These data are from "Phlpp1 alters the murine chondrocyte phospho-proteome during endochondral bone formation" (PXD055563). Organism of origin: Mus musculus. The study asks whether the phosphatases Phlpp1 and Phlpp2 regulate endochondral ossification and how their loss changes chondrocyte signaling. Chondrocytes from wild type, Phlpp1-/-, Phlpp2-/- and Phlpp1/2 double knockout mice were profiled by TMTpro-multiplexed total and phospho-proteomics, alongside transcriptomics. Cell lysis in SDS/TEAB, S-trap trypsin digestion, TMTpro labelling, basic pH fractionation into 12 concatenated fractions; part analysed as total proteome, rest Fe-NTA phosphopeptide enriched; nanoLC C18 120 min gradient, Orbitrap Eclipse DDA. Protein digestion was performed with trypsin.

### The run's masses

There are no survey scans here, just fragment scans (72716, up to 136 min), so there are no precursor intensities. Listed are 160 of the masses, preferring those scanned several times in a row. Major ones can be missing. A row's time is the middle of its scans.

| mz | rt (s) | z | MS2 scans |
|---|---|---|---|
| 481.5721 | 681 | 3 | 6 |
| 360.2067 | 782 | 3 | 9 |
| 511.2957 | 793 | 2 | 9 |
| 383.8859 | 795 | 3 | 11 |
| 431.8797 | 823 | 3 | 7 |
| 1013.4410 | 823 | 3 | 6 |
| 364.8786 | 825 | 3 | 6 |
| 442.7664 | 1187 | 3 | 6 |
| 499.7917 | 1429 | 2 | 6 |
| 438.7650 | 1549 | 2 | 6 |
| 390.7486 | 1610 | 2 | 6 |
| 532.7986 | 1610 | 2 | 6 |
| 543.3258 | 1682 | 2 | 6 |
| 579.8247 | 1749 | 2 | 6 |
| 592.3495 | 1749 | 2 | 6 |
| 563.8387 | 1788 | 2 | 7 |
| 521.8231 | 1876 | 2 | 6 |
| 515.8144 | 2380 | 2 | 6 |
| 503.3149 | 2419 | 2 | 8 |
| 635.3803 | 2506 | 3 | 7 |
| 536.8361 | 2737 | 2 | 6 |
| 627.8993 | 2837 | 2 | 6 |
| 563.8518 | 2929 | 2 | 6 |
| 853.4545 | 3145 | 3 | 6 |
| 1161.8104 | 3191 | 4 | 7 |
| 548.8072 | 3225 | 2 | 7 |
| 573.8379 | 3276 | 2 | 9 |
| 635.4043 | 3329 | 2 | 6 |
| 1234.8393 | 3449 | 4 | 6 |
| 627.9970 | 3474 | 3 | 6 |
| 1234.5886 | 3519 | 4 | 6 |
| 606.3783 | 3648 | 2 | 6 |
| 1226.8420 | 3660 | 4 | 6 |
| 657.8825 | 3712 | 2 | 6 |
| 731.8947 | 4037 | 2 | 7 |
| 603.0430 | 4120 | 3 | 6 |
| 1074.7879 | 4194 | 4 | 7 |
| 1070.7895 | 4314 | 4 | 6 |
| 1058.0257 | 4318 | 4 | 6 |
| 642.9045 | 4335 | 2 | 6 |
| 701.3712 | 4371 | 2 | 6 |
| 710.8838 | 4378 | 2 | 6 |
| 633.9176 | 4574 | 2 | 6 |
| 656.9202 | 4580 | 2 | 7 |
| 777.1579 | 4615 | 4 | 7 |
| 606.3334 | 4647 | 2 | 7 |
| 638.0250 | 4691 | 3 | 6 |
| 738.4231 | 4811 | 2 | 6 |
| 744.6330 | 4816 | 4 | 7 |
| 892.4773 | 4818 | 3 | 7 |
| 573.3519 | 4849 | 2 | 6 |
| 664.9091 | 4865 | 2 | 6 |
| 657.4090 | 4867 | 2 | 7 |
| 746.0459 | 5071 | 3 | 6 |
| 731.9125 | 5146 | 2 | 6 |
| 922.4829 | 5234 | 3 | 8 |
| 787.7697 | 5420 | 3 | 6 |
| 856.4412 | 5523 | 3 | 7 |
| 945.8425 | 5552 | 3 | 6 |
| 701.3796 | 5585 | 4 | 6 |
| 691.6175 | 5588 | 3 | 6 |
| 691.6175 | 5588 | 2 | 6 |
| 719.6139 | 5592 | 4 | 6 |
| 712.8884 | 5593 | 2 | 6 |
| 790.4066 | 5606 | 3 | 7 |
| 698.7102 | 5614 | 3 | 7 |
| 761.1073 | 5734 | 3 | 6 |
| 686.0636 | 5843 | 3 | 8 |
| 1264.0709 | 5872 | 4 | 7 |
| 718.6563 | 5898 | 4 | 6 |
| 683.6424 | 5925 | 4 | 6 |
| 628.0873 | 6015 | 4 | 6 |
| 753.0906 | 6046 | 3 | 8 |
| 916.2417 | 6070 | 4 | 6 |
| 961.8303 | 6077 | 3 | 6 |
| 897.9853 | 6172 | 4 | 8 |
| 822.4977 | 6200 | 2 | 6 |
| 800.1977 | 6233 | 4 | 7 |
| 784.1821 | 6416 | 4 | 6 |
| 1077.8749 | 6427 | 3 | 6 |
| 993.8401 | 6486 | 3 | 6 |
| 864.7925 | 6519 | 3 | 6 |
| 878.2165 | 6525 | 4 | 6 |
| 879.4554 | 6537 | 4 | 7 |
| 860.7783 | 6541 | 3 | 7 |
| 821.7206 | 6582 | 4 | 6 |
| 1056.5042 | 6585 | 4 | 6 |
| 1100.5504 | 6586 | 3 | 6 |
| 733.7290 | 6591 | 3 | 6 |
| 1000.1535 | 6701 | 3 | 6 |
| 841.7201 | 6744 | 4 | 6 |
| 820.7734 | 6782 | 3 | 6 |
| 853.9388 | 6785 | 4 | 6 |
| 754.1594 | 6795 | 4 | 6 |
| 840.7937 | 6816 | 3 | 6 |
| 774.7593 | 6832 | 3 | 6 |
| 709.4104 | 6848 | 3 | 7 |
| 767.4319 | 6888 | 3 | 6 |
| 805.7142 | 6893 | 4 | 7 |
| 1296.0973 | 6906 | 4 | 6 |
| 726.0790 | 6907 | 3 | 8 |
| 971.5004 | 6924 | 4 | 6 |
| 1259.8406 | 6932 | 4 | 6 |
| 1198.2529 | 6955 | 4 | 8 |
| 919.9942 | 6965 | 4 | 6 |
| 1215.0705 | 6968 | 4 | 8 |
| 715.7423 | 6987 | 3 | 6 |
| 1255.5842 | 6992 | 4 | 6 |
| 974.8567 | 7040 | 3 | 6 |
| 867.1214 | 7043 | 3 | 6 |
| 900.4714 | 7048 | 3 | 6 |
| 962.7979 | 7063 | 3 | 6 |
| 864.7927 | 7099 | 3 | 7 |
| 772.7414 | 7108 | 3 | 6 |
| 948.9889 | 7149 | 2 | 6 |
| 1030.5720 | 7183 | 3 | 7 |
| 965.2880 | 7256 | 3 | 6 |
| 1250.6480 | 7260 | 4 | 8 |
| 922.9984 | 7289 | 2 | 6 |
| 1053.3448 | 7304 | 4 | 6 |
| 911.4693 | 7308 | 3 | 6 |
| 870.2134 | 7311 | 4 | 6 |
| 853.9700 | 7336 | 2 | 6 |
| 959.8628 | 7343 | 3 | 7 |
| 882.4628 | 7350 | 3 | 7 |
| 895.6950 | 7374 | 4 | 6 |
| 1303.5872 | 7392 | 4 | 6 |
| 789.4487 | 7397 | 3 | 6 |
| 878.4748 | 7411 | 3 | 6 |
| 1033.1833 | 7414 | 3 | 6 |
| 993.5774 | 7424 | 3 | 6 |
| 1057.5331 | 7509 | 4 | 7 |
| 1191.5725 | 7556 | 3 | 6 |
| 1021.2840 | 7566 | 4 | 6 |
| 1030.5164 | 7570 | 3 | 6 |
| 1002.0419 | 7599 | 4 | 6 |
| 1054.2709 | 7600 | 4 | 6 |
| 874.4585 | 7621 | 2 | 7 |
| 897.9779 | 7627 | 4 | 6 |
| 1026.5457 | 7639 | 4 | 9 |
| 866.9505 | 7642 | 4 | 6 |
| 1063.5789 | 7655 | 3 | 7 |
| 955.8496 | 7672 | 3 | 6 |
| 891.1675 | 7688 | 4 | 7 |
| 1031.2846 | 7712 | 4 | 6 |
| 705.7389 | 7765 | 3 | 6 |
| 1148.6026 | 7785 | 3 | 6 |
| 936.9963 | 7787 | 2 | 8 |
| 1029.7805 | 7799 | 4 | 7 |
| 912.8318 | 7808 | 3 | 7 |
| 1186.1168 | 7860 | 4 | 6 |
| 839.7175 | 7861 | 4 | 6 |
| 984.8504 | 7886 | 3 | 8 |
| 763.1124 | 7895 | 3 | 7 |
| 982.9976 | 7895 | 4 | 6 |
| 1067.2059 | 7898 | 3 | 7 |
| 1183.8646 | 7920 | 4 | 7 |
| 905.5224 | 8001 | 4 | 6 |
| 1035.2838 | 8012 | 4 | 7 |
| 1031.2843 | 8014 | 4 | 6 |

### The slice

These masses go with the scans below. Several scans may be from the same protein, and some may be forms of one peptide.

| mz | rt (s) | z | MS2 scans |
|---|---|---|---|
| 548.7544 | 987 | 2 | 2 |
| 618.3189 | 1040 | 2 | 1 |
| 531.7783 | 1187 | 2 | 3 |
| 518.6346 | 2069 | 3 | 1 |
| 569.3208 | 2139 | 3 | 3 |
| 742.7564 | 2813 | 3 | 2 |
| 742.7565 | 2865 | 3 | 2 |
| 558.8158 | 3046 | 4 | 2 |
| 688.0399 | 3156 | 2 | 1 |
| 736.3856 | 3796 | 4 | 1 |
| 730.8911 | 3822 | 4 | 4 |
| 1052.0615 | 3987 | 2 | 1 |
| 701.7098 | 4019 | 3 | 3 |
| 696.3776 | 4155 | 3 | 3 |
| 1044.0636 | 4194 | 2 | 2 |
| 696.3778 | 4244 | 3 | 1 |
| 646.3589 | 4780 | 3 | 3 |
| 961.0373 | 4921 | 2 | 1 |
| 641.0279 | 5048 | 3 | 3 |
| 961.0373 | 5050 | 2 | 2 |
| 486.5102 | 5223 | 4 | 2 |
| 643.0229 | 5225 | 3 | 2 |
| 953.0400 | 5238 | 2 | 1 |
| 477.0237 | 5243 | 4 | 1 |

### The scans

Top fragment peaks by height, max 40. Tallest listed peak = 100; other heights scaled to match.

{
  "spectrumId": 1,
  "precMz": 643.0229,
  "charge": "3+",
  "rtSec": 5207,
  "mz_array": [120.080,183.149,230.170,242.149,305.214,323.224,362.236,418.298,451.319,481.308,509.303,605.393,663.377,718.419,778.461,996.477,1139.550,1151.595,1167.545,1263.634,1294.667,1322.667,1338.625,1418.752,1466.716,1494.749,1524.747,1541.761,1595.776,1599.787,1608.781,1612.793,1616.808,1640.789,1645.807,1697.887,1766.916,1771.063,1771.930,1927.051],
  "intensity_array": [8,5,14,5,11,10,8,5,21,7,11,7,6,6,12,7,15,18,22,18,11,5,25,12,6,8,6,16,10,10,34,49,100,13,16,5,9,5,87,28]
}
ID: [+304.2071]-GFPGLPGPSGEPGK[+304.2071] with a sodium ion in place of a proton (+21.982 Da); the site is not settled
Confidence: 40%
Close rivals: something else - 60%
Marked peaks: y1 at 451.32, y3 at 605.39, y9 at 1151.60, y12 at 1418.75, b1 at 362.24, b2 at 509.30, b4 at 663.38, b11 at 1322.67, a2 at 481.31, a11 at 1294.67, parent at 1927.05, Imm-F at 120.08, tag ion at 305.21

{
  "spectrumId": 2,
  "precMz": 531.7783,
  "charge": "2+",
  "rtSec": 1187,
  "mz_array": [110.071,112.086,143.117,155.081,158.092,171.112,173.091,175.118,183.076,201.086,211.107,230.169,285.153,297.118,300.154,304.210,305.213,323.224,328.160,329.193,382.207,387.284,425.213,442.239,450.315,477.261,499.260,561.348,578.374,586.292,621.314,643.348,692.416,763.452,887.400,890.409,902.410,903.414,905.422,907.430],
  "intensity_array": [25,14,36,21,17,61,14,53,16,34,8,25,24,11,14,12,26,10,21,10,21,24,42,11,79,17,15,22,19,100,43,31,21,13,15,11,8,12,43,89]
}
ID: [+304.2071]-GDSGPP[+15.9949]GR
Confidence: 65%
Close rivals: [+304.2071]-GDSGP[+15.9949]PGR - 10%; something else - 25%
Marked peaks (best match): y1 at 175.12, y4 at 442.24, y5 at 499.26, y6 at 586.29, b2 at 477.26, b4 at 621.31, y1-NH3 at 158.09, y3-NH3 at 328.16, y4-NH3 at 425.21, Imm-R-NH3 at 112.09, tag ion at 305.21

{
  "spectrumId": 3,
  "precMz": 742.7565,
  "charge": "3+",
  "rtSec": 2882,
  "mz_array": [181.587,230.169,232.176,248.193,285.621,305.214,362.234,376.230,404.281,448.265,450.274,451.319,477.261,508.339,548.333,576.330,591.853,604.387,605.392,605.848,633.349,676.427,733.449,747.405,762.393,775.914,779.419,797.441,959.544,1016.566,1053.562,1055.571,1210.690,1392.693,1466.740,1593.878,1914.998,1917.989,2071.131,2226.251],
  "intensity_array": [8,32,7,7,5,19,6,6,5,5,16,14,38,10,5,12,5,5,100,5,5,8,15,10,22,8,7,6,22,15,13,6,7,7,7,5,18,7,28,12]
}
ID: not identified

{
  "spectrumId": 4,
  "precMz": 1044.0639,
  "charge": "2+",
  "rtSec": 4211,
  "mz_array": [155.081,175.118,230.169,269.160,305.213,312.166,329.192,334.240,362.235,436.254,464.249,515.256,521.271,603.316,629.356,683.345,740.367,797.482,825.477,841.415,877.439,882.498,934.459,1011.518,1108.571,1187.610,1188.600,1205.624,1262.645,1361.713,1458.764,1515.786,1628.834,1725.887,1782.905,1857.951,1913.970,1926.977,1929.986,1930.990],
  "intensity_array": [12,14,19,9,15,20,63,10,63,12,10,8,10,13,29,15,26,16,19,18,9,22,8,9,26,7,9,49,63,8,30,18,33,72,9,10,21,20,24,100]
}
ID: [+304.2071]-GPP[+15.9949]GPVGPPGLTGPAGEPGR
Confidence: 90%
Marked peaks: y1 at 175.12, y3 at 329.19, y5 at 515.26, y7 at 683.35, y8 at 740.37, y9 at 841.42, y11 at 1011.52, y12 at 1108.57, y13 at 1205.62, y13^2+ at 603.32, y14 at 1262.65, y15 at 1361.71, y16 at 1458.76, y17 at 1515.79, y18 at 1628.83, y19 at 1725.89, b1 at 362.24, b4 at 629.36, b6 at 825.48, b7 at 882.50, y3-NH3 at 312.17, y13-H2O at 1187.61, y13-NH3 at 1188.60, a1 at 334.24, a6 at 797.48, int. GP at 155.08, int. PP[+15.9949]GPV at 464.25, int. PP[+15.9949]GPVG at 521.27, tag ion at 305.21

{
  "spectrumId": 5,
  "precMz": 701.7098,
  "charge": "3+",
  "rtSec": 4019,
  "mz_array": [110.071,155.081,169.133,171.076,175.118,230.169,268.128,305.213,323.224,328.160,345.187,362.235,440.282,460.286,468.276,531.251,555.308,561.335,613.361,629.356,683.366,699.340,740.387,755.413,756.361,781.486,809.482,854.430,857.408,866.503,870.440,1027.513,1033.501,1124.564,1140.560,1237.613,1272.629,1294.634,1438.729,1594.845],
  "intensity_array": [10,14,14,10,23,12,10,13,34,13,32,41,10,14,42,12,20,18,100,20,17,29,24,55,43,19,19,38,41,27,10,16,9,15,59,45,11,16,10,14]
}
Compared with scan 4, this peptide measures about 15.99 Da heavier. Shared peaks include that scan's b1 and y1. Moved by the same mass: scan 4's y3 to 345.19, y5 to 531.25, y7 to 699.34, y8 to 756.36, y9 to 857.41.
ID: [+304.2071]-GPPGPVGPP[+15.9949]GLTGPAGEP[+15.9949]GR
Confidence: 70%
Close rivals: something else - 30%
Marked peaks: y1 at 175.12, y3 at 345.19, y5 at 531.25, y7 at 699.34, y8 at 756.36, y9 at 857.41, y11 at 1027.51, y12 at 1140.56, y13 at 1237.61, y14 at 1294.63, b1 at 362.24, b4 at 613.36, b6 at 809.48, b7 at 866.50, y3-NH3 at 328.16, a6 at 781.49, int. PG at 155.08, int. P[+15.9949]G at 171.08, int. GPP[+15.9949] at 268.13, tag ion at 305.21

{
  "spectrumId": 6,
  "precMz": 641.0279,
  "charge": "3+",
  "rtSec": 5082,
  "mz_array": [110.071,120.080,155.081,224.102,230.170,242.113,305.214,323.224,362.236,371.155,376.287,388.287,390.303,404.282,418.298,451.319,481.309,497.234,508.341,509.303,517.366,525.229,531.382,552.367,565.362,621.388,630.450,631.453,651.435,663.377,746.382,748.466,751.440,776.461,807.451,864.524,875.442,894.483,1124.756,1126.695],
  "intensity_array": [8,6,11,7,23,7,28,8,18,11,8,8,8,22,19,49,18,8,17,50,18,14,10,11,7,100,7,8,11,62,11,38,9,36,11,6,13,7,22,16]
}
ID: [+304.2071]-GFPGLPGPSGEP[+15.9949]GK[+304.2071]
Confidence: 90%
Marked peaks: y1 at 451.32, y2 at 508.34, y3 at 621.39, y5 at 807.45, y6 at 894.48, b1 at 362.24, b2 at 509.30, b4 at 663.38, b5 at 776.46, a2 at 481.31, a5 at 748.47, int. PG at 155.08, int. GPS-H2O at 224.10, int. GPS at 242.11, int. PSGE at 371.16, int. PGPSGE at 525.23, Imm-F at 120.08, tag ion at 305.21

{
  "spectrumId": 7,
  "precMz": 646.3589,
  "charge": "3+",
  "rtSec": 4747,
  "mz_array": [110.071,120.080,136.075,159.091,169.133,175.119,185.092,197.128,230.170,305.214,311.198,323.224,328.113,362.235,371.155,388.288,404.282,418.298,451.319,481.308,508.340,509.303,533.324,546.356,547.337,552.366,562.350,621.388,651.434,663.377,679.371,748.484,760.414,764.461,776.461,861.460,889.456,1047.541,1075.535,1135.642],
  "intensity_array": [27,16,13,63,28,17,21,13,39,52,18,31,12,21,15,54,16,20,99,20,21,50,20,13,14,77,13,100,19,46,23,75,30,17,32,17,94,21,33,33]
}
Compared with scan 6, the neutral mass is about 15.99 Da heavier. Recurring here: that scan's b1, b2, b4, b5, y1, y2 and y3.
ID: [+304.2071]-GFPGLP[+15.9949]GPSGEP[+15.9949]GK[+304.2071]
Confidence: 65%
Close rivals: something else - 35%
Marked peaks: y1 at 451.32, y2 at 508.34, y3 at 621.39, y3^2+ at 311.20, b1 at 362.24, b2 at 509.30, b4 at 663.38, b5 at 776.46, a2 at 481.31, int. PSGE at 371.16, Imm-F at 120.08, tag ion at 305.21

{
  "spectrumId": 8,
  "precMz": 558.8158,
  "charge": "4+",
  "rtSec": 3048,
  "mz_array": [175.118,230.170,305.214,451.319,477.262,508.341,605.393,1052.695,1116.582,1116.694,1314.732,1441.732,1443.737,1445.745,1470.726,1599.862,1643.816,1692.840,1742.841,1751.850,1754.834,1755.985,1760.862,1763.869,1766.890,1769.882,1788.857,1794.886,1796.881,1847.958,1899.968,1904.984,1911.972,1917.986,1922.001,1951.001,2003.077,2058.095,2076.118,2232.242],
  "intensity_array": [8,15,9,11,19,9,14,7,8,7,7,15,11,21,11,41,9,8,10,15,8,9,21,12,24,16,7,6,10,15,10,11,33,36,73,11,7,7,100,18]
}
ID: [+304.2071]-GDVGEK[+304.2071]GPEGAPGK[+304.2071] and a sodium ion in place of a proton (+21.982 Da), position not fixed by the fragments
Confidence: 40%
Close rivals: something else - 60%
Marked peaks: y1 at 451.32, y2 at 508.34, y3 at 605.39, y12 at 1755.99, b2 at 477.26, parent at 2232.24, tag ion at 305.21

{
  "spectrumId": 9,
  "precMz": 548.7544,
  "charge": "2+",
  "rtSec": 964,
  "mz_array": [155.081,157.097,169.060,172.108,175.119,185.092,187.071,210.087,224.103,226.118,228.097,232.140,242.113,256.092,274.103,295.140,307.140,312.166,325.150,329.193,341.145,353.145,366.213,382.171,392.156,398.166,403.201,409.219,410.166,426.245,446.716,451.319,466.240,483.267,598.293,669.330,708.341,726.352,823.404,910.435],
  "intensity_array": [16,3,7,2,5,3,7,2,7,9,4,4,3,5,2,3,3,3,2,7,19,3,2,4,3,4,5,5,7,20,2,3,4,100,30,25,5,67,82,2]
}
ID: EGSPGADGPPGR
Confidence: 99%
Marked peaks: y1 at 175.12, y2 at 232.14, y3 at 329.19, y4 at 426.25, y5 at 483.27, y6 at 598.29, y7 at 669.33, y8 at 726.35, y9 at 823.40, y10 at 910.44, b2 at 187.07, b3 at 274.10, y3-NH3 at 312.17, y4-NH3 at 409.22, y5-NH3 at 466.24, y8-H2O at 708.34, y9-H2O^2+ at 403.20, y10-H2O^2+ at 446.72, b2-H2O at 169.06, b3-H2O at 256.09, b4-H2O at 353.15, b5-H2O at 410.17, int. PG at 155.08, int. SP-CO at 157.10, int. SP at 185.09, int. GSP-H2O at 224.10, int. PGA at 226.12, int. GSP at 242.11, int. PGAD at 341.15, int. PGADG at 398.17

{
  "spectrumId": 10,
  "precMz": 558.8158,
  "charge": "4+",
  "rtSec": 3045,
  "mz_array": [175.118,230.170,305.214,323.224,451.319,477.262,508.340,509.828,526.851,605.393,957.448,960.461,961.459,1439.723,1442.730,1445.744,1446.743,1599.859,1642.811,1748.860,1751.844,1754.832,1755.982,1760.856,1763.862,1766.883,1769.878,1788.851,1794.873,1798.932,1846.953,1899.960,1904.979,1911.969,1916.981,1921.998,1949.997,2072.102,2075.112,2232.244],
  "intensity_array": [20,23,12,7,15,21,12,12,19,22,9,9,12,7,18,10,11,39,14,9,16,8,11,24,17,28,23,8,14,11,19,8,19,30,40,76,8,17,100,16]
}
ID: [+304.2071]-GDVGEK[+304.2071]GPEGAPGK[+304.2071] and a sodium ion in place of a proton (+21.982 Da), position not fixed by the fragments
Confidence: 40%
Close rivals: something else - 60%
Marked peaks: y1 at 451.32, y2 at 508.34, y3 at 605.39, y12 at 1755.98, b2 at 477.26, parent at 2232.24, tag ion at 305.21

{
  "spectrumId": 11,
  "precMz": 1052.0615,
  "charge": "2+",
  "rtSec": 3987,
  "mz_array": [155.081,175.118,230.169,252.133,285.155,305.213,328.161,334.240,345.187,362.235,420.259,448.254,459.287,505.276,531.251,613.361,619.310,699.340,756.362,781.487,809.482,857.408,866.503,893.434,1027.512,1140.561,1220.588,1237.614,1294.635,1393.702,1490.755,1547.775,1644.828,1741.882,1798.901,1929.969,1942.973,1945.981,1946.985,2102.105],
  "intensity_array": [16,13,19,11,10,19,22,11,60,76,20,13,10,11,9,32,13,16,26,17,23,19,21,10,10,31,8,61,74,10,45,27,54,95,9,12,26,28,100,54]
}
Against scan 4, the neutral mass is about 16.00 Da heavier. Shared peaks include scan 4's b1 and y1. Shifted by that mass: scan 4's y3 to 345.19, y5 to 531.25, y7 to 699.34, y8 to 756.36, y9 to 857.41.
ID: [+304.2071]-GPPGPVGPP[+15.9949]GLTGPAGEP[+15.9949]GR
Confidence: 75%
Close rivals: something else - 25%
Marked peaks: y1 at 175.12, y3 at 345.19, y5 at 531.25, y7 at 699.34, y8 at 756.36, y9 at 857.41, y11 at 1027.51, y12 at 1140.56, y13 at 1237.61, y13^2+ at 619.31, y14 at 1294.64, y15 at 1393.70, y16 at 1490.76, y17 at 1547.78, y18 at 1644.83, y19 at 1741.88, b1 at 362.24, b2 at 459.29, b4 at 613.36, b6 at 809.48, b7 at 866.50, y3-NH3 at 328.16, y13-NH3 at 1220.59, a1 at 334.24, a6 at 781.49, int. PG at 155.08, int. PPG at 252.13, int. PPGPV at 448.25, int. PPGPVG at 505.28, tag ion at 305.21

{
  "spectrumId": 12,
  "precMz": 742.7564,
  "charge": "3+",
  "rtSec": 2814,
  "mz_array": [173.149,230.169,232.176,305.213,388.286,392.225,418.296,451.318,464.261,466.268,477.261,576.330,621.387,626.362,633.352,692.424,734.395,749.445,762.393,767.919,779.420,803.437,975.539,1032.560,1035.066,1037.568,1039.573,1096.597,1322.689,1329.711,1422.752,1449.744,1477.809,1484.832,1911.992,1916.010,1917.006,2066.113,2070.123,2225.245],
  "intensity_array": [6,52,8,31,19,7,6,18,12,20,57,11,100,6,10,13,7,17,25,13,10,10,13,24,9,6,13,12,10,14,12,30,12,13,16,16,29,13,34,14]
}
ID: [+304.2071]-GDVGEK[+304.2071]GPEGAP[+15.9949]GK[+304.2071]
Confidence: 75%
Close rivals: something else - 25%
Marked peaks: y1 at 451.32, y3 at 621.39, y4 at 692.42, y5 at 749.45, y7 at 975.54, y8 at 1032.56, b2 at 477.26, b3 at 576.33, b4 at 633.35, b5 at 762.39, b7^2+ at 626.36, b9 at 1477.81, b10^2+ at 767.92, b11^2+ at 803.44, a5 at 734.40, tag ion at 305.21

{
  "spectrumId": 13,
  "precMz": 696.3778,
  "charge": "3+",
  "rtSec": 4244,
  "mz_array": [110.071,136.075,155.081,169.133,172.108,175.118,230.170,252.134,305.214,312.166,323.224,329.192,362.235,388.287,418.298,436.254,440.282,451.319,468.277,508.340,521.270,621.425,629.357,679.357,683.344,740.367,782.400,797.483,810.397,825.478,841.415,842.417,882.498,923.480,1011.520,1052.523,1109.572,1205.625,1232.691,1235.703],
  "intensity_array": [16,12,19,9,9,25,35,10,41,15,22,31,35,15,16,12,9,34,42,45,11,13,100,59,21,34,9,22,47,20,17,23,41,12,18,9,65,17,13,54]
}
Same neutral mass as scan 4, at another charge. Recurring here: that scan's b7, y1, y3, y7, y8, y9, y11 and y13.
ID: [+304.2071]-GPP[+15.9949]GPVGPPGLTGPAGEPGR
Confidence: 70%
Close rivals: something else - 30%
Marked peaks: y1 at 175.12, y3 at 329.19, y7 at 683.34, y8 at 740.37, y9 at 841.42, y11 at 1011.52, y13 at 1205.63, b1 at 362.24, b4 at 629.36, b6 at 825.48, b7 at 882.50, y3-NH3 at 312.17, a6 at 797.48, int. GPP at 252.13, int. PP[+15.9949]GPVG at 521.27, tag ion at 305.21

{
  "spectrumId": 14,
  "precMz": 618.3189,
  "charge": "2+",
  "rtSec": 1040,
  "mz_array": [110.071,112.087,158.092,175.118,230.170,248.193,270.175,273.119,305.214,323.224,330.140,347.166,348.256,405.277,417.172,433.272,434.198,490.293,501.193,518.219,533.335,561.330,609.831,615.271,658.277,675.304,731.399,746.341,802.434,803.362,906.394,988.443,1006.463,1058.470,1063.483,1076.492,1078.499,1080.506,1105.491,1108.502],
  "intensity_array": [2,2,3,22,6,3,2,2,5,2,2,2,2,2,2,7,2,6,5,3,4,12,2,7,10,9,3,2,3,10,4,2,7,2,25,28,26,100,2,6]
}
ID: [+304.2071]-QGAP[+15.9949]GASGDR
Confidence: 75%
Close rivals: something else - 25%
Marked peaks: y1 at 175.12, y3 at 347.17, y4 at 434.20, y7 at 675.30, y8 at 746.34, y9 at 803.36, b1 at 433.27, b2 at 490.29, b3 at 561.33, b5 at 731.40, b6 at 802.43, y1-NH3 at 158.09, y2-NH3 at 273.12, y3-NH3 at 330.14, y4-NH3 at 417.17, y7-NH3 at 658.28, a1 at 405.28, a3 at 533.34, int. P[+15.9949]GASGD at 501.19, Imm-R-NH3 at 112.09, tag ion at 305.21

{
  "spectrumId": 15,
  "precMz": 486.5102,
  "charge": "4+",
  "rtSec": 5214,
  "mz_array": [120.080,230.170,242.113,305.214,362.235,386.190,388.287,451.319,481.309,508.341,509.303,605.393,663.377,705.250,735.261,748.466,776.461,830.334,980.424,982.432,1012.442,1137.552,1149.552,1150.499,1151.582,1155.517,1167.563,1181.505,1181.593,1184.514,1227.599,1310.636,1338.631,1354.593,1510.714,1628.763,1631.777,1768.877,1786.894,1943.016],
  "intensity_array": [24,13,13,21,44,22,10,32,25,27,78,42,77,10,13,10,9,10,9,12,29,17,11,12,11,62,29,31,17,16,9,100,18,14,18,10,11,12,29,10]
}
Relative to scan 6, the neutral mass is about 21.95 Da heavier. Recurring here: scan 6's b1, b2, b4, b5, y1 and y2.
ID: [+304.2071]-GFPGLPGPSGEPGK[+304.2071] with a calcium ion in place of two protons (+37.947 Da) (unlocalised)
Confidence: 90%
Marked peaks: y1 at 451.32, y2 at 508.34, y3 at 605.39, y9 at 1167.56, b1 at 362.24, b2 at 509.30, b4 at 663.38, b5 at 776.46, b11 at 1338.63, y9-H2O at 1149.55, a2 at 481.31, a5 at 748.47, a11 at 1310.64, parent at 1943.02, int. GPS at 242.11, Imm-F at 120.08, tag ion at 305.21

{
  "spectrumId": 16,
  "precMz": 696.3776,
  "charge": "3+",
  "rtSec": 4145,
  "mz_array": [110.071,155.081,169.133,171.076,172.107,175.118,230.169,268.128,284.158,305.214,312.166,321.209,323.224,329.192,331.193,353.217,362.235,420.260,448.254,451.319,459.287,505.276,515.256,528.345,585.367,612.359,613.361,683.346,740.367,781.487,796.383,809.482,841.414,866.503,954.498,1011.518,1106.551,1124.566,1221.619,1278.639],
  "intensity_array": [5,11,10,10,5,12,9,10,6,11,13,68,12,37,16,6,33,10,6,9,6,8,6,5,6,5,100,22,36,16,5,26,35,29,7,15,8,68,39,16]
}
The same neutral mass as scan 4, at another charge. A modification may sit on another residue here, which would move the fragments between the two sites. The peaks in common include that scan's b1, y1, y3, y5, y7, y8, y9 and y11.
ID: [+304.2071]-GPPGPVGPP[+15.9949]GLTGPAGEPGR
Confidence: 90%
Marked peaks: y1 at 175.12, y3 at 329.19, y5 at 515.26, y7 at 683.35, y8 at 740.37, y9 at 841.41, y10 at 954.50, y11 at 1011.52, y12 at 1124.57, y13 at 1221.62, y14 at 1278.64, b1 at 362.24, b2 at 459.29, b4 at 613.36, b6 at 809.48, b7 at 866.50, y3-NH3 at 312.17, y12-H2O at 1106.55, a3 at 528.35, a4 at 585.37, a6 at 781.49, int. PG at 155.08, int. P[+15.9949]G at 171.08, int. GPP[+15.9949] at 268.13, int. P[+15.9949]GL at 284.16, int. PPGPV at 448.25, int. PPGPVG at 505.28, tag ion at 305.21

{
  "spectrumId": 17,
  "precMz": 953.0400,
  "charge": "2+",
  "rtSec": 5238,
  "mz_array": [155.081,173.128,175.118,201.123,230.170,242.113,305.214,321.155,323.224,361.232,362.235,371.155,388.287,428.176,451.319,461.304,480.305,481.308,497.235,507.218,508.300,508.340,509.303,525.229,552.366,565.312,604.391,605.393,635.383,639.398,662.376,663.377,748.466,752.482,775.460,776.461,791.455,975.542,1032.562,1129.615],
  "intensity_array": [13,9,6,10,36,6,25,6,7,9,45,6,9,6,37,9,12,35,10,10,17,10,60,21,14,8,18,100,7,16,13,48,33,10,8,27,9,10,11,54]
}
Relative to scan 6, the neutral mass is about 16.00 Da lighter. The peaks in common include that scan's b1, b2, b4, b5, y1 and y2. Moved by the same mass: that scan's y3 to 605.39, y5 to 791.46.
ID: [+304.2071]-GFPGLPGPSGEPGK[+304.2071]
Confidence: 99%
Marked peaks: y1 at 451.32, y2 at 508.34, y3 at 605.39, y5 at 791.46, y7 at 975.54, y8 at 1032.56, y9 at 1129.62, y9^2+ at 565.31, b1 at 362.24, b2 at 509.30, b4 at 663.38, b5 at 776.46, a2 at 481.31, a4 at 635.38, a5 at 748.47, int. PG at 155.08, int. GPS at 242.11, int. PSGE at 371.16, int. PGPSGE at 525.23, tag ion at 305.21

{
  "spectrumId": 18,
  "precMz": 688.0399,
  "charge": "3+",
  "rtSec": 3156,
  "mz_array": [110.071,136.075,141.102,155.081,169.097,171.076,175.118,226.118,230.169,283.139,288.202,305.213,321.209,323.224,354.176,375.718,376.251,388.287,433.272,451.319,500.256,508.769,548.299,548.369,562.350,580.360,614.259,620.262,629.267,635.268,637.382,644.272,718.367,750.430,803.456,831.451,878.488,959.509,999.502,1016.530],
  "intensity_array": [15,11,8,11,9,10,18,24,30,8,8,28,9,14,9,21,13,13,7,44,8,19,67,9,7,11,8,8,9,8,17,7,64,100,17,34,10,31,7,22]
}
ID: [+304.2071]-AGDP[+15.9949]GLQGPAGAP[+15.9949]GEK[+304.2071]
Confidence: 75%
Close rivals: something else - 25%
Marked peaks: y1 at 451.32, y2 at 580.36, y3 at 637.38, y4 at 750.43, y4^2+ at 375.72, y6 at 878.49, b1 at 376.25, b2 at 433.27, b3 at 548.30, b5 at 718.37, b6 at 831.45, b7 at 959.51, b8 at 1016.53, y2-H2O at 562.35, y5-H2O at 803.46, b8-NH3 at 999.50, int. PA-CO at 141.10, int. GP at 155.08, int. PA at 169.10, int. P[+15.9949]G at 171.08, int. GPA at 226.12, int. QGP at 283.14, int. QGPA at 354.18, tag ion at 305.21

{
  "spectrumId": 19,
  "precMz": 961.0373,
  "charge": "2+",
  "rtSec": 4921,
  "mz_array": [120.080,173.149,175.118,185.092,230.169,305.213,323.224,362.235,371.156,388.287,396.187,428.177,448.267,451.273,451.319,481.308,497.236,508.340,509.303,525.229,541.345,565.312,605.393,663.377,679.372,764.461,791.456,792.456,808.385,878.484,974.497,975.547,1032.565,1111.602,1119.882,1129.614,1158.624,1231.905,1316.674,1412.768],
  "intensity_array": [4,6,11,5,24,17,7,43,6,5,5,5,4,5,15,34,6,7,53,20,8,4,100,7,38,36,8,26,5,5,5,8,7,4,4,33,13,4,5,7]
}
Same neutral mass as scan 6, at another charge, but 3 min earlier. A modification may sit on another residue here, which would move the fragments between the two sites. Recurring here: scan 6's b1, b2, y1 and y2.
ID: [+304.2071]-GFP[+15.9949]GLPGPSGEPGK[+304.2071]
Confidence: 75%
Close rivals: something else - 25%
Marked peaks: y1 at 451.32, y2 at 508.34, y3 at 605.39, y5 at 791.46, y6 at 878.48, y7 at 975.55, y8 at 1032.57, y9 at 1129.61, y9^2+ at 565.31, y12 at 1412.77, b1 at 362.24, b2 at 509.30, b4 at 679.37, b5 at 792.46, b11 at 1316.67, y9-H2O at 1111.60, a2 at 481.31, a5 at 764.46, int. PS at 185.09, int. PSGE at 371.16, int. PGPSG at 396.19, int. PGPSGE at 525.23, Imm-F at 120.08, tag ion at 305.21

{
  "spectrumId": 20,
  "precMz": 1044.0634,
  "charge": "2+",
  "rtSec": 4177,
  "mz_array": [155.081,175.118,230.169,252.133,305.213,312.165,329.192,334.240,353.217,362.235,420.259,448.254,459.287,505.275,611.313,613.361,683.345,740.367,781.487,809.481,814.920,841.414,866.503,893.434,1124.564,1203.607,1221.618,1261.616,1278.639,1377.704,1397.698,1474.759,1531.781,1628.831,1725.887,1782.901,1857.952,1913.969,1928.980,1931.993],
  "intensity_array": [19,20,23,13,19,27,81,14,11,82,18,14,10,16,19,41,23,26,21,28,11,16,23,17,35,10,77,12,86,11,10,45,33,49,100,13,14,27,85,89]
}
The same precursor as scan 4. A modification may sit on another residue here, which would move the fragments between the two sites. The peaks in common include that scan's b1, y1, y3, y7, y8, y9, y18 and y19.
ID: [+304.2071]-GPPGPVGPP[+15.9949]GLTGPAGEPGR
Confidence: 70%
Close rivals: something else - 30%
Marked peaks: y1 at 175.12, y3 at 329.19, y7 at 683.35, y8 at 740.37, y9 at 841.41, y12 at 1124.56, y13 at 1221.62, y13^2+ at 611.31, y14 at 1278.64, y15 at 1377.70, y16 at 1474.76, y17 at 1531.78, y18 at 1628.83, y18^2+ at 814.92, y19 at 1725.89, b1 at 362.24, b2 at 459.29, b4 at 613.36, b6 at 809.48, b7 at 866.50, y3-NH3 at 312.17, y13-H2O at 1203.61, y14-NH3 at 1261.62, a1 at 334.24, a6 at 781.49, int. PG at 155.08, int. PPG at 252.13, int. PPGPV at 448.25, int. PPGPVG at 505.28, tag ion at 305.21

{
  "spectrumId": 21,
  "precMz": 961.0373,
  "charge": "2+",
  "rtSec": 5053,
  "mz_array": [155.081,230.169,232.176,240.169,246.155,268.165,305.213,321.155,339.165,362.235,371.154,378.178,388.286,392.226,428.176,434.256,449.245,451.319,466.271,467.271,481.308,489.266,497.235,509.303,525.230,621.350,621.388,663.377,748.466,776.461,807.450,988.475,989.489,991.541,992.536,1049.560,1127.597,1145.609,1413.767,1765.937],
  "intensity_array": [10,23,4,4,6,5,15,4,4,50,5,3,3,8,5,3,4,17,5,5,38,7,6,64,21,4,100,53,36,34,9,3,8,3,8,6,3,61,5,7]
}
Same neutral mass as scan 6, at another charge and at about the same time. Recurring here: that scan's b1, b2, b4, b5, y1, y3 and y5.
ID: [+304.2071]-GFPGLPGPSGEP[+15.9949]GK[+304.2071]
Confidence: 75%
Close rivals: something else - 25%
Marked peaks: y1 at 451.32, y3 at 621.39, y5 at 807.45, y7 at 991.54, y9 at 1145.61, b1 at 362.24, b2 at 509.30, b4 at 663.38, b5 at 776.46, y9-H2O at 1127.60, a2 at 481.31, a5 at 748.47, int. PG at 155.08, int. PGL at 268.17, int. PGPS at 339.17, int. PSGE at 371.15, int. PGPSGE at 525.23, tag ion at 305.21

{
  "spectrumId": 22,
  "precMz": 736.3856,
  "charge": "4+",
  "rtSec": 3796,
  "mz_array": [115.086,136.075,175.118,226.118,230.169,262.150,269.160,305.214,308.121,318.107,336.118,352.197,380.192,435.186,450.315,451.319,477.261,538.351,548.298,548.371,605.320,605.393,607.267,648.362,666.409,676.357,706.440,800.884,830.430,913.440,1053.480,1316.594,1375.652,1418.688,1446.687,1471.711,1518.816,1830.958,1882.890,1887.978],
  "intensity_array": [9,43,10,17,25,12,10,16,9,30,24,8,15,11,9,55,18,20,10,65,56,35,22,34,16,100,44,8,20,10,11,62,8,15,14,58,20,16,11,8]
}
ID: no confident match

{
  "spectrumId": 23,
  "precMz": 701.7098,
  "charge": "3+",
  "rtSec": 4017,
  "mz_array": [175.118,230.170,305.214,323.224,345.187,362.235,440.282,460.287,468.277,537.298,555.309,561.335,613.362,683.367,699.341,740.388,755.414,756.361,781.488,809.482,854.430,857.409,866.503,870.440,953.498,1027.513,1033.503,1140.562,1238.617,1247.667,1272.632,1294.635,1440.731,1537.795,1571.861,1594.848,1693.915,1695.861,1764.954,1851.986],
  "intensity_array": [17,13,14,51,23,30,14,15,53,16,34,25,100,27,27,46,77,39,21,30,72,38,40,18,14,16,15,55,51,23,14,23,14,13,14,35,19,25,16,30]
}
Relative to scan 4, the neutral mass is about 15.99 Da heavier. The peaks in common include that scan's b1 and y1. Moved by the same mass: scan 4's y3 to 345.19, y7 to 699.34, y8 to 756.36, y9 to 857.41, y11 to 1027.51.
ID: [+304.2071]-GPPGPVGPP[+15.9949]GLTGPAGEP[+15.9949]GR
Confidence: 75%
Close rivals: something else - 25%
Marked peaks: y1 at 175.12, y3 at 345.19, y7 at 699.34, y8 at 756.36, y9 at 857.41, y11 at 1027.51, y12 at 1140.56, y14 at 1294.64, b1 at 362.24, b4 at 613.36, b6 at 809.48, b7 at 866.50, a6 at 781.49, tag ion at 305.21

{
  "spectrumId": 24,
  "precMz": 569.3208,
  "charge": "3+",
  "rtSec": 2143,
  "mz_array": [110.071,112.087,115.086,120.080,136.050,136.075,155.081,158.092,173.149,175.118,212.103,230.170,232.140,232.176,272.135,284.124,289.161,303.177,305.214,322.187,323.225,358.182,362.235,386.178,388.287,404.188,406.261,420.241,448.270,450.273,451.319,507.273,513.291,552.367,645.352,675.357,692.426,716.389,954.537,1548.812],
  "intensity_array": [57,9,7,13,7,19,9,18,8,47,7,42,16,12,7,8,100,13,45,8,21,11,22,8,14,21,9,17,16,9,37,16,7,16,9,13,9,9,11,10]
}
ID: [+304.2071]-GPEGAPGK[+304.2071]DGGR
Confidence: 99%
Marked peaks: y1 at 175.12, y2 at 232.14, y3 at 289.16, y4 at 404.19, b1 at 362.24, b4 at 645.35, b5 at 716.39, y1-NH3 at 158.09, y3-NH3 at 272.14, y4-H2O at 386.18, int. PEG at 284.12, Imm-R-NH3 at 112.09, tag ion at 305.21

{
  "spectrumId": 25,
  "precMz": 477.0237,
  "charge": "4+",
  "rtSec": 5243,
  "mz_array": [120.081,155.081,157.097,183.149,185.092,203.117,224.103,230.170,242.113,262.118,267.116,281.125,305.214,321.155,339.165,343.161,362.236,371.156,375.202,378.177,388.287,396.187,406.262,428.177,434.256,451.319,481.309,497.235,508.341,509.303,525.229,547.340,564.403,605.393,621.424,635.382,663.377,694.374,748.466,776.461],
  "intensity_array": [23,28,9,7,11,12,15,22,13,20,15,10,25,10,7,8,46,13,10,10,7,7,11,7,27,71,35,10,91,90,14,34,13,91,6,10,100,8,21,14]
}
Same neutral mass as scan 17, at another charge and at about the same time. Recurring here: that scan's b1, b2, b4, b5, y1, y2 and y3.
ID: [+304.2071]-GFPGLPGPSGEPGK[+304.2071]
Confidence: 99%
Marked peaks: y1 at 451.32, y2 at 508.34, y3 at 605.39, b1 at 362.24, b2 at 509.30, b4 at 663.38, b5 at 776.46, a2 at 481.31, a4 at 635.38, a5 at 748.47, int. PG at 155.08, int. PS-CO at 157.10, int. PS at 185.09, int. GPS-H2O at 224.10, int. GPS at 242.11, int. PGPS at 339.17, int. PSGE at 371.16, int. PGPSG at 396.19, int. PGPSGE at 525.23, Imm-F at 120.08, tag ion at 305.21

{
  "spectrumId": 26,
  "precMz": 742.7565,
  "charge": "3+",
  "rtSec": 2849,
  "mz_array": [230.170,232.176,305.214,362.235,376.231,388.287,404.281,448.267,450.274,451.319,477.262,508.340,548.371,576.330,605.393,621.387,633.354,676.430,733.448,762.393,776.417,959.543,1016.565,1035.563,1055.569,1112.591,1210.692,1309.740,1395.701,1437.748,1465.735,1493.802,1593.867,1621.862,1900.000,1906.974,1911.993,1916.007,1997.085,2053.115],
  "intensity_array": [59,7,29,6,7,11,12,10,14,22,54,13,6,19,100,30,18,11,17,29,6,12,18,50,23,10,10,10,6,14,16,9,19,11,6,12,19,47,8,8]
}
ID: none found

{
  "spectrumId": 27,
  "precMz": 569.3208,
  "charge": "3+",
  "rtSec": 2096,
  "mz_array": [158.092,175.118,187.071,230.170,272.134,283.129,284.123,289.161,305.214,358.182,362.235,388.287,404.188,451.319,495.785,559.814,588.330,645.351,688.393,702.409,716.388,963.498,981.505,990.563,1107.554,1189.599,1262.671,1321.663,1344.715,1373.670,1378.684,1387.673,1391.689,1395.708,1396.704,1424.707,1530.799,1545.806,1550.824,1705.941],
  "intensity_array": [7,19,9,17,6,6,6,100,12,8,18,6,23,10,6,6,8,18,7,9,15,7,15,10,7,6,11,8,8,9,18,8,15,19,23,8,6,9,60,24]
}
Same precursor as scan 24. The peaks in common include scan 24's b1, b4, b5, y1, y3 and y4.
ID: [+304.2071]-GPEGAPGK[+304.2071]DGGR
Confidence: 99%
Marked peaks: y1 at 175.12, y3 at 289.16, y4 at 404.19, y7 at 990.56, y7^2+ at 495.79, y9^2+ at 559.81, y11 at 1344.72, b1 at 362.24, b3 at 588.33, b4 at 645.35, b5 at 716.39, y1-NH3 at 158.09, y3-NH3 at 272.13, a5 at 688.39, parent at 1705.94, int. EG at 187.07, int. PEG at 284.12, int. PGK[+304.2071]D at 702.41, tag ion at 305.21

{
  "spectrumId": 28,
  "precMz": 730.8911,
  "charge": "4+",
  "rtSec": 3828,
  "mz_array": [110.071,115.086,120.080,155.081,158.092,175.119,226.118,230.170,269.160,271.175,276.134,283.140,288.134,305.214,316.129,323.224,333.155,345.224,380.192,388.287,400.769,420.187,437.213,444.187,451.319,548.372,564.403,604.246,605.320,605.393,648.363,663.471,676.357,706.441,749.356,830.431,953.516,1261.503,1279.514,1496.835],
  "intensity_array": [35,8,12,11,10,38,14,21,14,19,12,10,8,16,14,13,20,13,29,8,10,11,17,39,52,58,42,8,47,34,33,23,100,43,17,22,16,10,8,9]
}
ID: [+304.2071]-GDAGAPGPQGPSGAPGPQGPTGVTGPK[+304.2071]
Confidence: 90%
Marked peaks: y1 at 451.32, y2 at 548.37, y3 at 605.39, y4 at 706.44, y13 at 1496.84, b4 at 605.32, b5 at 676.36, b7 at 830.43, a5 at 648.36, int. GAP at 226.12, int. GPQ at 283.14, int. PGPQ at 380.19, int. PGPQG at 437.21, tag ion at 305.21

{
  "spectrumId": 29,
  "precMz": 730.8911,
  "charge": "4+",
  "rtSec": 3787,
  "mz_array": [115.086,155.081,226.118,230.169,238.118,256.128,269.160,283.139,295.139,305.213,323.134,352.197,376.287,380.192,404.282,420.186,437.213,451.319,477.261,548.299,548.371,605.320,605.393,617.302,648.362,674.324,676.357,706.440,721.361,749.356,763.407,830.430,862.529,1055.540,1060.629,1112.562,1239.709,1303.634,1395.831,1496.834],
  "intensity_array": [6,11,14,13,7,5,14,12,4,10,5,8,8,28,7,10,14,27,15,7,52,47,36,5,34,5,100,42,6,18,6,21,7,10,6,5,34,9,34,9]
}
Same precursor as scan 28. The peaks in common include that scan's b4, b5, b7, y1, y2, y3, y4 and y13.
ID: [+304.2071]-GDAGAPGPQGPSGAPGPQGPTGVTGPK[+304.2071]
Confidence: 99%
Marked peaks: y1 at 451.32, y2 at 548.37, y3 at 605.39, y4 at 706.44, y6 at 862.53, y8 at 1060.63, y13 at 1496.83, b2 at 477.26, b3 at 548.30, b4 at 605.32, b5 at 676.36, b7 at 830.43, b9 at 1055.54, b10 at 1112.56, a5 at 648.36, int. PG at 155.08, int. PQ at 226.12, int. GPT-H2O at 238.12, int. GPT at 256.13, int. GPQ at 283.14, int. PGPQ at 380.19, int. PGPQG at 437.21, tag ion at 305.21

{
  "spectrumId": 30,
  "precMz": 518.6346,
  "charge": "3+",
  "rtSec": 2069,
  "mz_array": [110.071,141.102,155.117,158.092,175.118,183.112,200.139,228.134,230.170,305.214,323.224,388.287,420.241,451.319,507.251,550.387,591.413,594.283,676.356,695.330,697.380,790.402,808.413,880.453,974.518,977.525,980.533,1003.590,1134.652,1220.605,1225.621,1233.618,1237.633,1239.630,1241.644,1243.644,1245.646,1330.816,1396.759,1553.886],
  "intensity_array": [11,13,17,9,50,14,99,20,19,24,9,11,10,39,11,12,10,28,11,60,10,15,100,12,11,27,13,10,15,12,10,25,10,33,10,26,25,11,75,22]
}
ID: [+304.2071]-DGAAGVK[+304.2071]GDR
Confidence: 90%
Marked peaks: y1 at 175.12, y9 at 1134.65, b1 at 420.24, b5 at 676.36, y1-NH3 at 158.09, parent at 1553.89, tag ion at 305.21

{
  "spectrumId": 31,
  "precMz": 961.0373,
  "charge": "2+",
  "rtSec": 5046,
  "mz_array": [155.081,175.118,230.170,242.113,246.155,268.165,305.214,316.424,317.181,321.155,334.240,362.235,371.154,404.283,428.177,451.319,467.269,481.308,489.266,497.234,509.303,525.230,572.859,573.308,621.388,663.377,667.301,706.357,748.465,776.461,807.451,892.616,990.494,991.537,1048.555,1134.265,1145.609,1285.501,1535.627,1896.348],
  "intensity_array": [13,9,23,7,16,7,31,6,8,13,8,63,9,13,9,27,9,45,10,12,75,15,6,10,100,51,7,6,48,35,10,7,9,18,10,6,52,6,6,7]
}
Same neutral mass as scan 6, at another charge. Shared peaks include that scan's b1, b2, b4, b5, y1, y3 and y5.
ID: [+304.2071]-GFPGLPGPSGEP[+15.9949]GK[+304.2071]
Confidence: 75%
Close rivals: something else - 25%
Marked peaks: y1 at 451.32, y3 at 621.39, y5 at 807.45, y7 at 991.54, y8 at 1048.56, y9 at 1145.61, y9^2+ at 573.31, b1 at 362.24, b2 at 509.30, b4 at 663.38, b5 at 776.46, a1 at 334.24, a2 at 481.31, a5 at 748.47, int. PG at 155.08, int. GPS at 242.11, int. PGL at 268.17, int. PSGE at 371.15, int. PGPSGE at 525.23, tag ion at 305.21

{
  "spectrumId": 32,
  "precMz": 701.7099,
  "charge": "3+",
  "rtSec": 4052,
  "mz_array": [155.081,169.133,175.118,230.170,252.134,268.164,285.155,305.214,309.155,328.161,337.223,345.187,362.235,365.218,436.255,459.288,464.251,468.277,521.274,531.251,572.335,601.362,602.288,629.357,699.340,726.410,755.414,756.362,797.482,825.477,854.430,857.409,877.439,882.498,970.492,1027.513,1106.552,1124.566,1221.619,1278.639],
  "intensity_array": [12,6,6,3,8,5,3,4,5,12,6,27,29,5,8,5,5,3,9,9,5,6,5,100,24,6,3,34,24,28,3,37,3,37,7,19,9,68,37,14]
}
Compared with scan 4, this peptide measures about 15.99 Da heavier. The peaks in common include scan 4's b1, b4, b6, b7 and y1. Moved by the same mass: that scan's y3 to 345.19, y5 to 531.25, y7 to 699.34, y8 to 756.36, y9 to 857.41.
ID: [+304.2071]-GPP[+15.9949]GPVGPPGLTGPAGEP[+15.9949]GR
Confidence: 75%
Close rivals: something else - 25%
Marked peaks: y1 at 175.12, y3 at 345.19, y5 at 531.25, y6 at 602.29, y7 at 699.34, y8 at 756.36, y9 at 857.41, y10 at 970.49, y11 at 1027.51, y12 at 1124.57, y13 at 1221.62, y14 at 1278.64, b1 at 362.24, b2 at 459.29, b3 at 572.34, b4 at 629.36, b5 at 726.41, b6 at 825.48, b7 at 882.50, y3-NH3 at 328.16, y12-H2O at 1106.55, a4 at 601.36, a6 at 797.48, int. GP at 155.08, int. GPP at 252.13, int. PGL at 268.16, int. GPPG at 309.16, int. PPGL at 365.22, int. PP[+15.9949]GPV at 464.25, int. PP[+15.9949]GPVG at 521.27, tag ion at 305.21

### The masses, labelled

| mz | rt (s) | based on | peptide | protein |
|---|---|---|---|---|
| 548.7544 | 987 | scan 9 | EGSPGADGPPGR | Col2a1 |
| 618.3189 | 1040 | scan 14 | [+304.2071]-QGAP[+15.9949]GASGDR (uncertain) | Col2a1, if the peptide is right |
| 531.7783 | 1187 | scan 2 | [+304.2071]-GDSGPP[+15.9949]GR (uncertain) | Col2a1, if the peptide is right |
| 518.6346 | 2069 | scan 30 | [+304.2071]-DGAAGVK[+304.2071]GDR | Col2a1 |
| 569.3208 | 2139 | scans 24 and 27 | [+304.2071]-GPEGAPGK[+304.2071]DGGR | Col2a1 |
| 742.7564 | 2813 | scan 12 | [+304.2071]-GDVGEK[+304.2071]GPEGAP[+15.9949]GK[+304.2071] (uncertain) | Col2a1, if the peptide is right |
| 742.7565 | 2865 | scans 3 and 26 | unknown | - |
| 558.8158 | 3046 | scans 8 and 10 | [+304.2071]-GDVGEK[+304.2071]GPEGAPGK[+304.2071] and a sodium ion in place of a proton (+21.982 Da), position not fixed by the fragments (only a guess) | Col2a1, if the peptide is right |
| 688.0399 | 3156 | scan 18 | [+304.2071]-AGDP[+15.9949]GLQGPAGAP[+15.9949]GEK[+304.2071] (uncertain) | Col2a1, if the peptide is right |
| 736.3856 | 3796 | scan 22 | unknown | - |
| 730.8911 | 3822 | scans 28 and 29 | [+304.2071]-GDAGAPGPQGPSGAPGPQGPTGVTGPK[+304.2071] | Col2a1 |
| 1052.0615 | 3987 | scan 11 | [+304.2071]-GPPGPVGPP[+15.9949]GLTGPAGEP[+15.9949]GR (uncertain) | Col2a1, if the peptide is right |
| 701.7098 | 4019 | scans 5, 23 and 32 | [+304.2071]-GPP[+15.9949]GPVGPPGLTGPAGEP[+15.9949]GR (uncertain) | Col2a1, if the peptide is right |
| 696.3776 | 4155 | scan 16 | [+304.2071]-GPPGPVGPP[+15.9949]GLTGPAGEPGR | Col2a1 |
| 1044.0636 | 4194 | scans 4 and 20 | [+304.2071]-GPP[+15.9949]GPVGPPGLTGPAGEPGR | Col2a1 |
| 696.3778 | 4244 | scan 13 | [+304.2071]-GPP[+15.9949]GPVGPPGLTGPAGEPGR (uncertain) | Col2a1, if the peptide is right |
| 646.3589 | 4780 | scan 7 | [+304.2071]-GFPGLP[+15.9949]GPSGEP[+15.9949]GK[+304.2071] (uncertain) | Col2a1 (or a close relative), if the peptide is right |
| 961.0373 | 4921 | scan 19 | [+304.2071]-GFP[+15.9949]GLPGPSGEPGK[+304.2071] (uncertain) | Col2a1 (or a close relative), if the peptide is right |
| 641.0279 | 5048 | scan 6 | [+304.2071]-GFPGLPGPSGEP[+15.9949]GK[+304.2071] | Col2a1 (or a close relative) |
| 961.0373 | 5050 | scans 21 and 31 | [+304.2071]-GFPGLPGPSGEP[+15.9949]GK[+304.2071] (uncertain) | Col2a1 (or a close relative), if the peptide is right |
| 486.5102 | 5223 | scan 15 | [+304.2071]-GFPGLPGPSGEPGK[+304.2071] + a calcium ion in place of two protons (+37.947 Da) (site open) | Col2a1 (or a close relative) |
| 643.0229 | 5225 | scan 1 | [+304.2071]-GFPGLPGPSGEPGK[+304.2071] with a sodium ion in place of a proton (+21.982 Da); the site is not settled (only a guess) | Col2a1 (or a close relative), if the peptide is right |
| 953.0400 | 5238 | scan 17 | [+304.2071]-GFPGLPGPSGEPGK[+304.2071] | Col2a1 (or a close relative) |
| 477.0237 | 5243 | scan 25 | [+304.2071]-GFPGLPGPSGEPGK[+304.2071] | Col2a1 (or a close relative) |

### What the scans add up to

- Scans 4, 6, 9, 15, 16, 17, 24, 25, 27, 28, 29 and 30: 6 peptides of Collagen alpha-1(II) chain (Col2a1, P28481). These scans cover residues 774-785, 858-884, 993-1006 and 1017-1058 of its 1487 residues. 1 of the peptides could also come from a close relative. Scans 1, 2, 5, 7, 8, 10, 11, 12, 13, 14, 18, 19, 20, 21, 23, 31 and 32 may belong here too.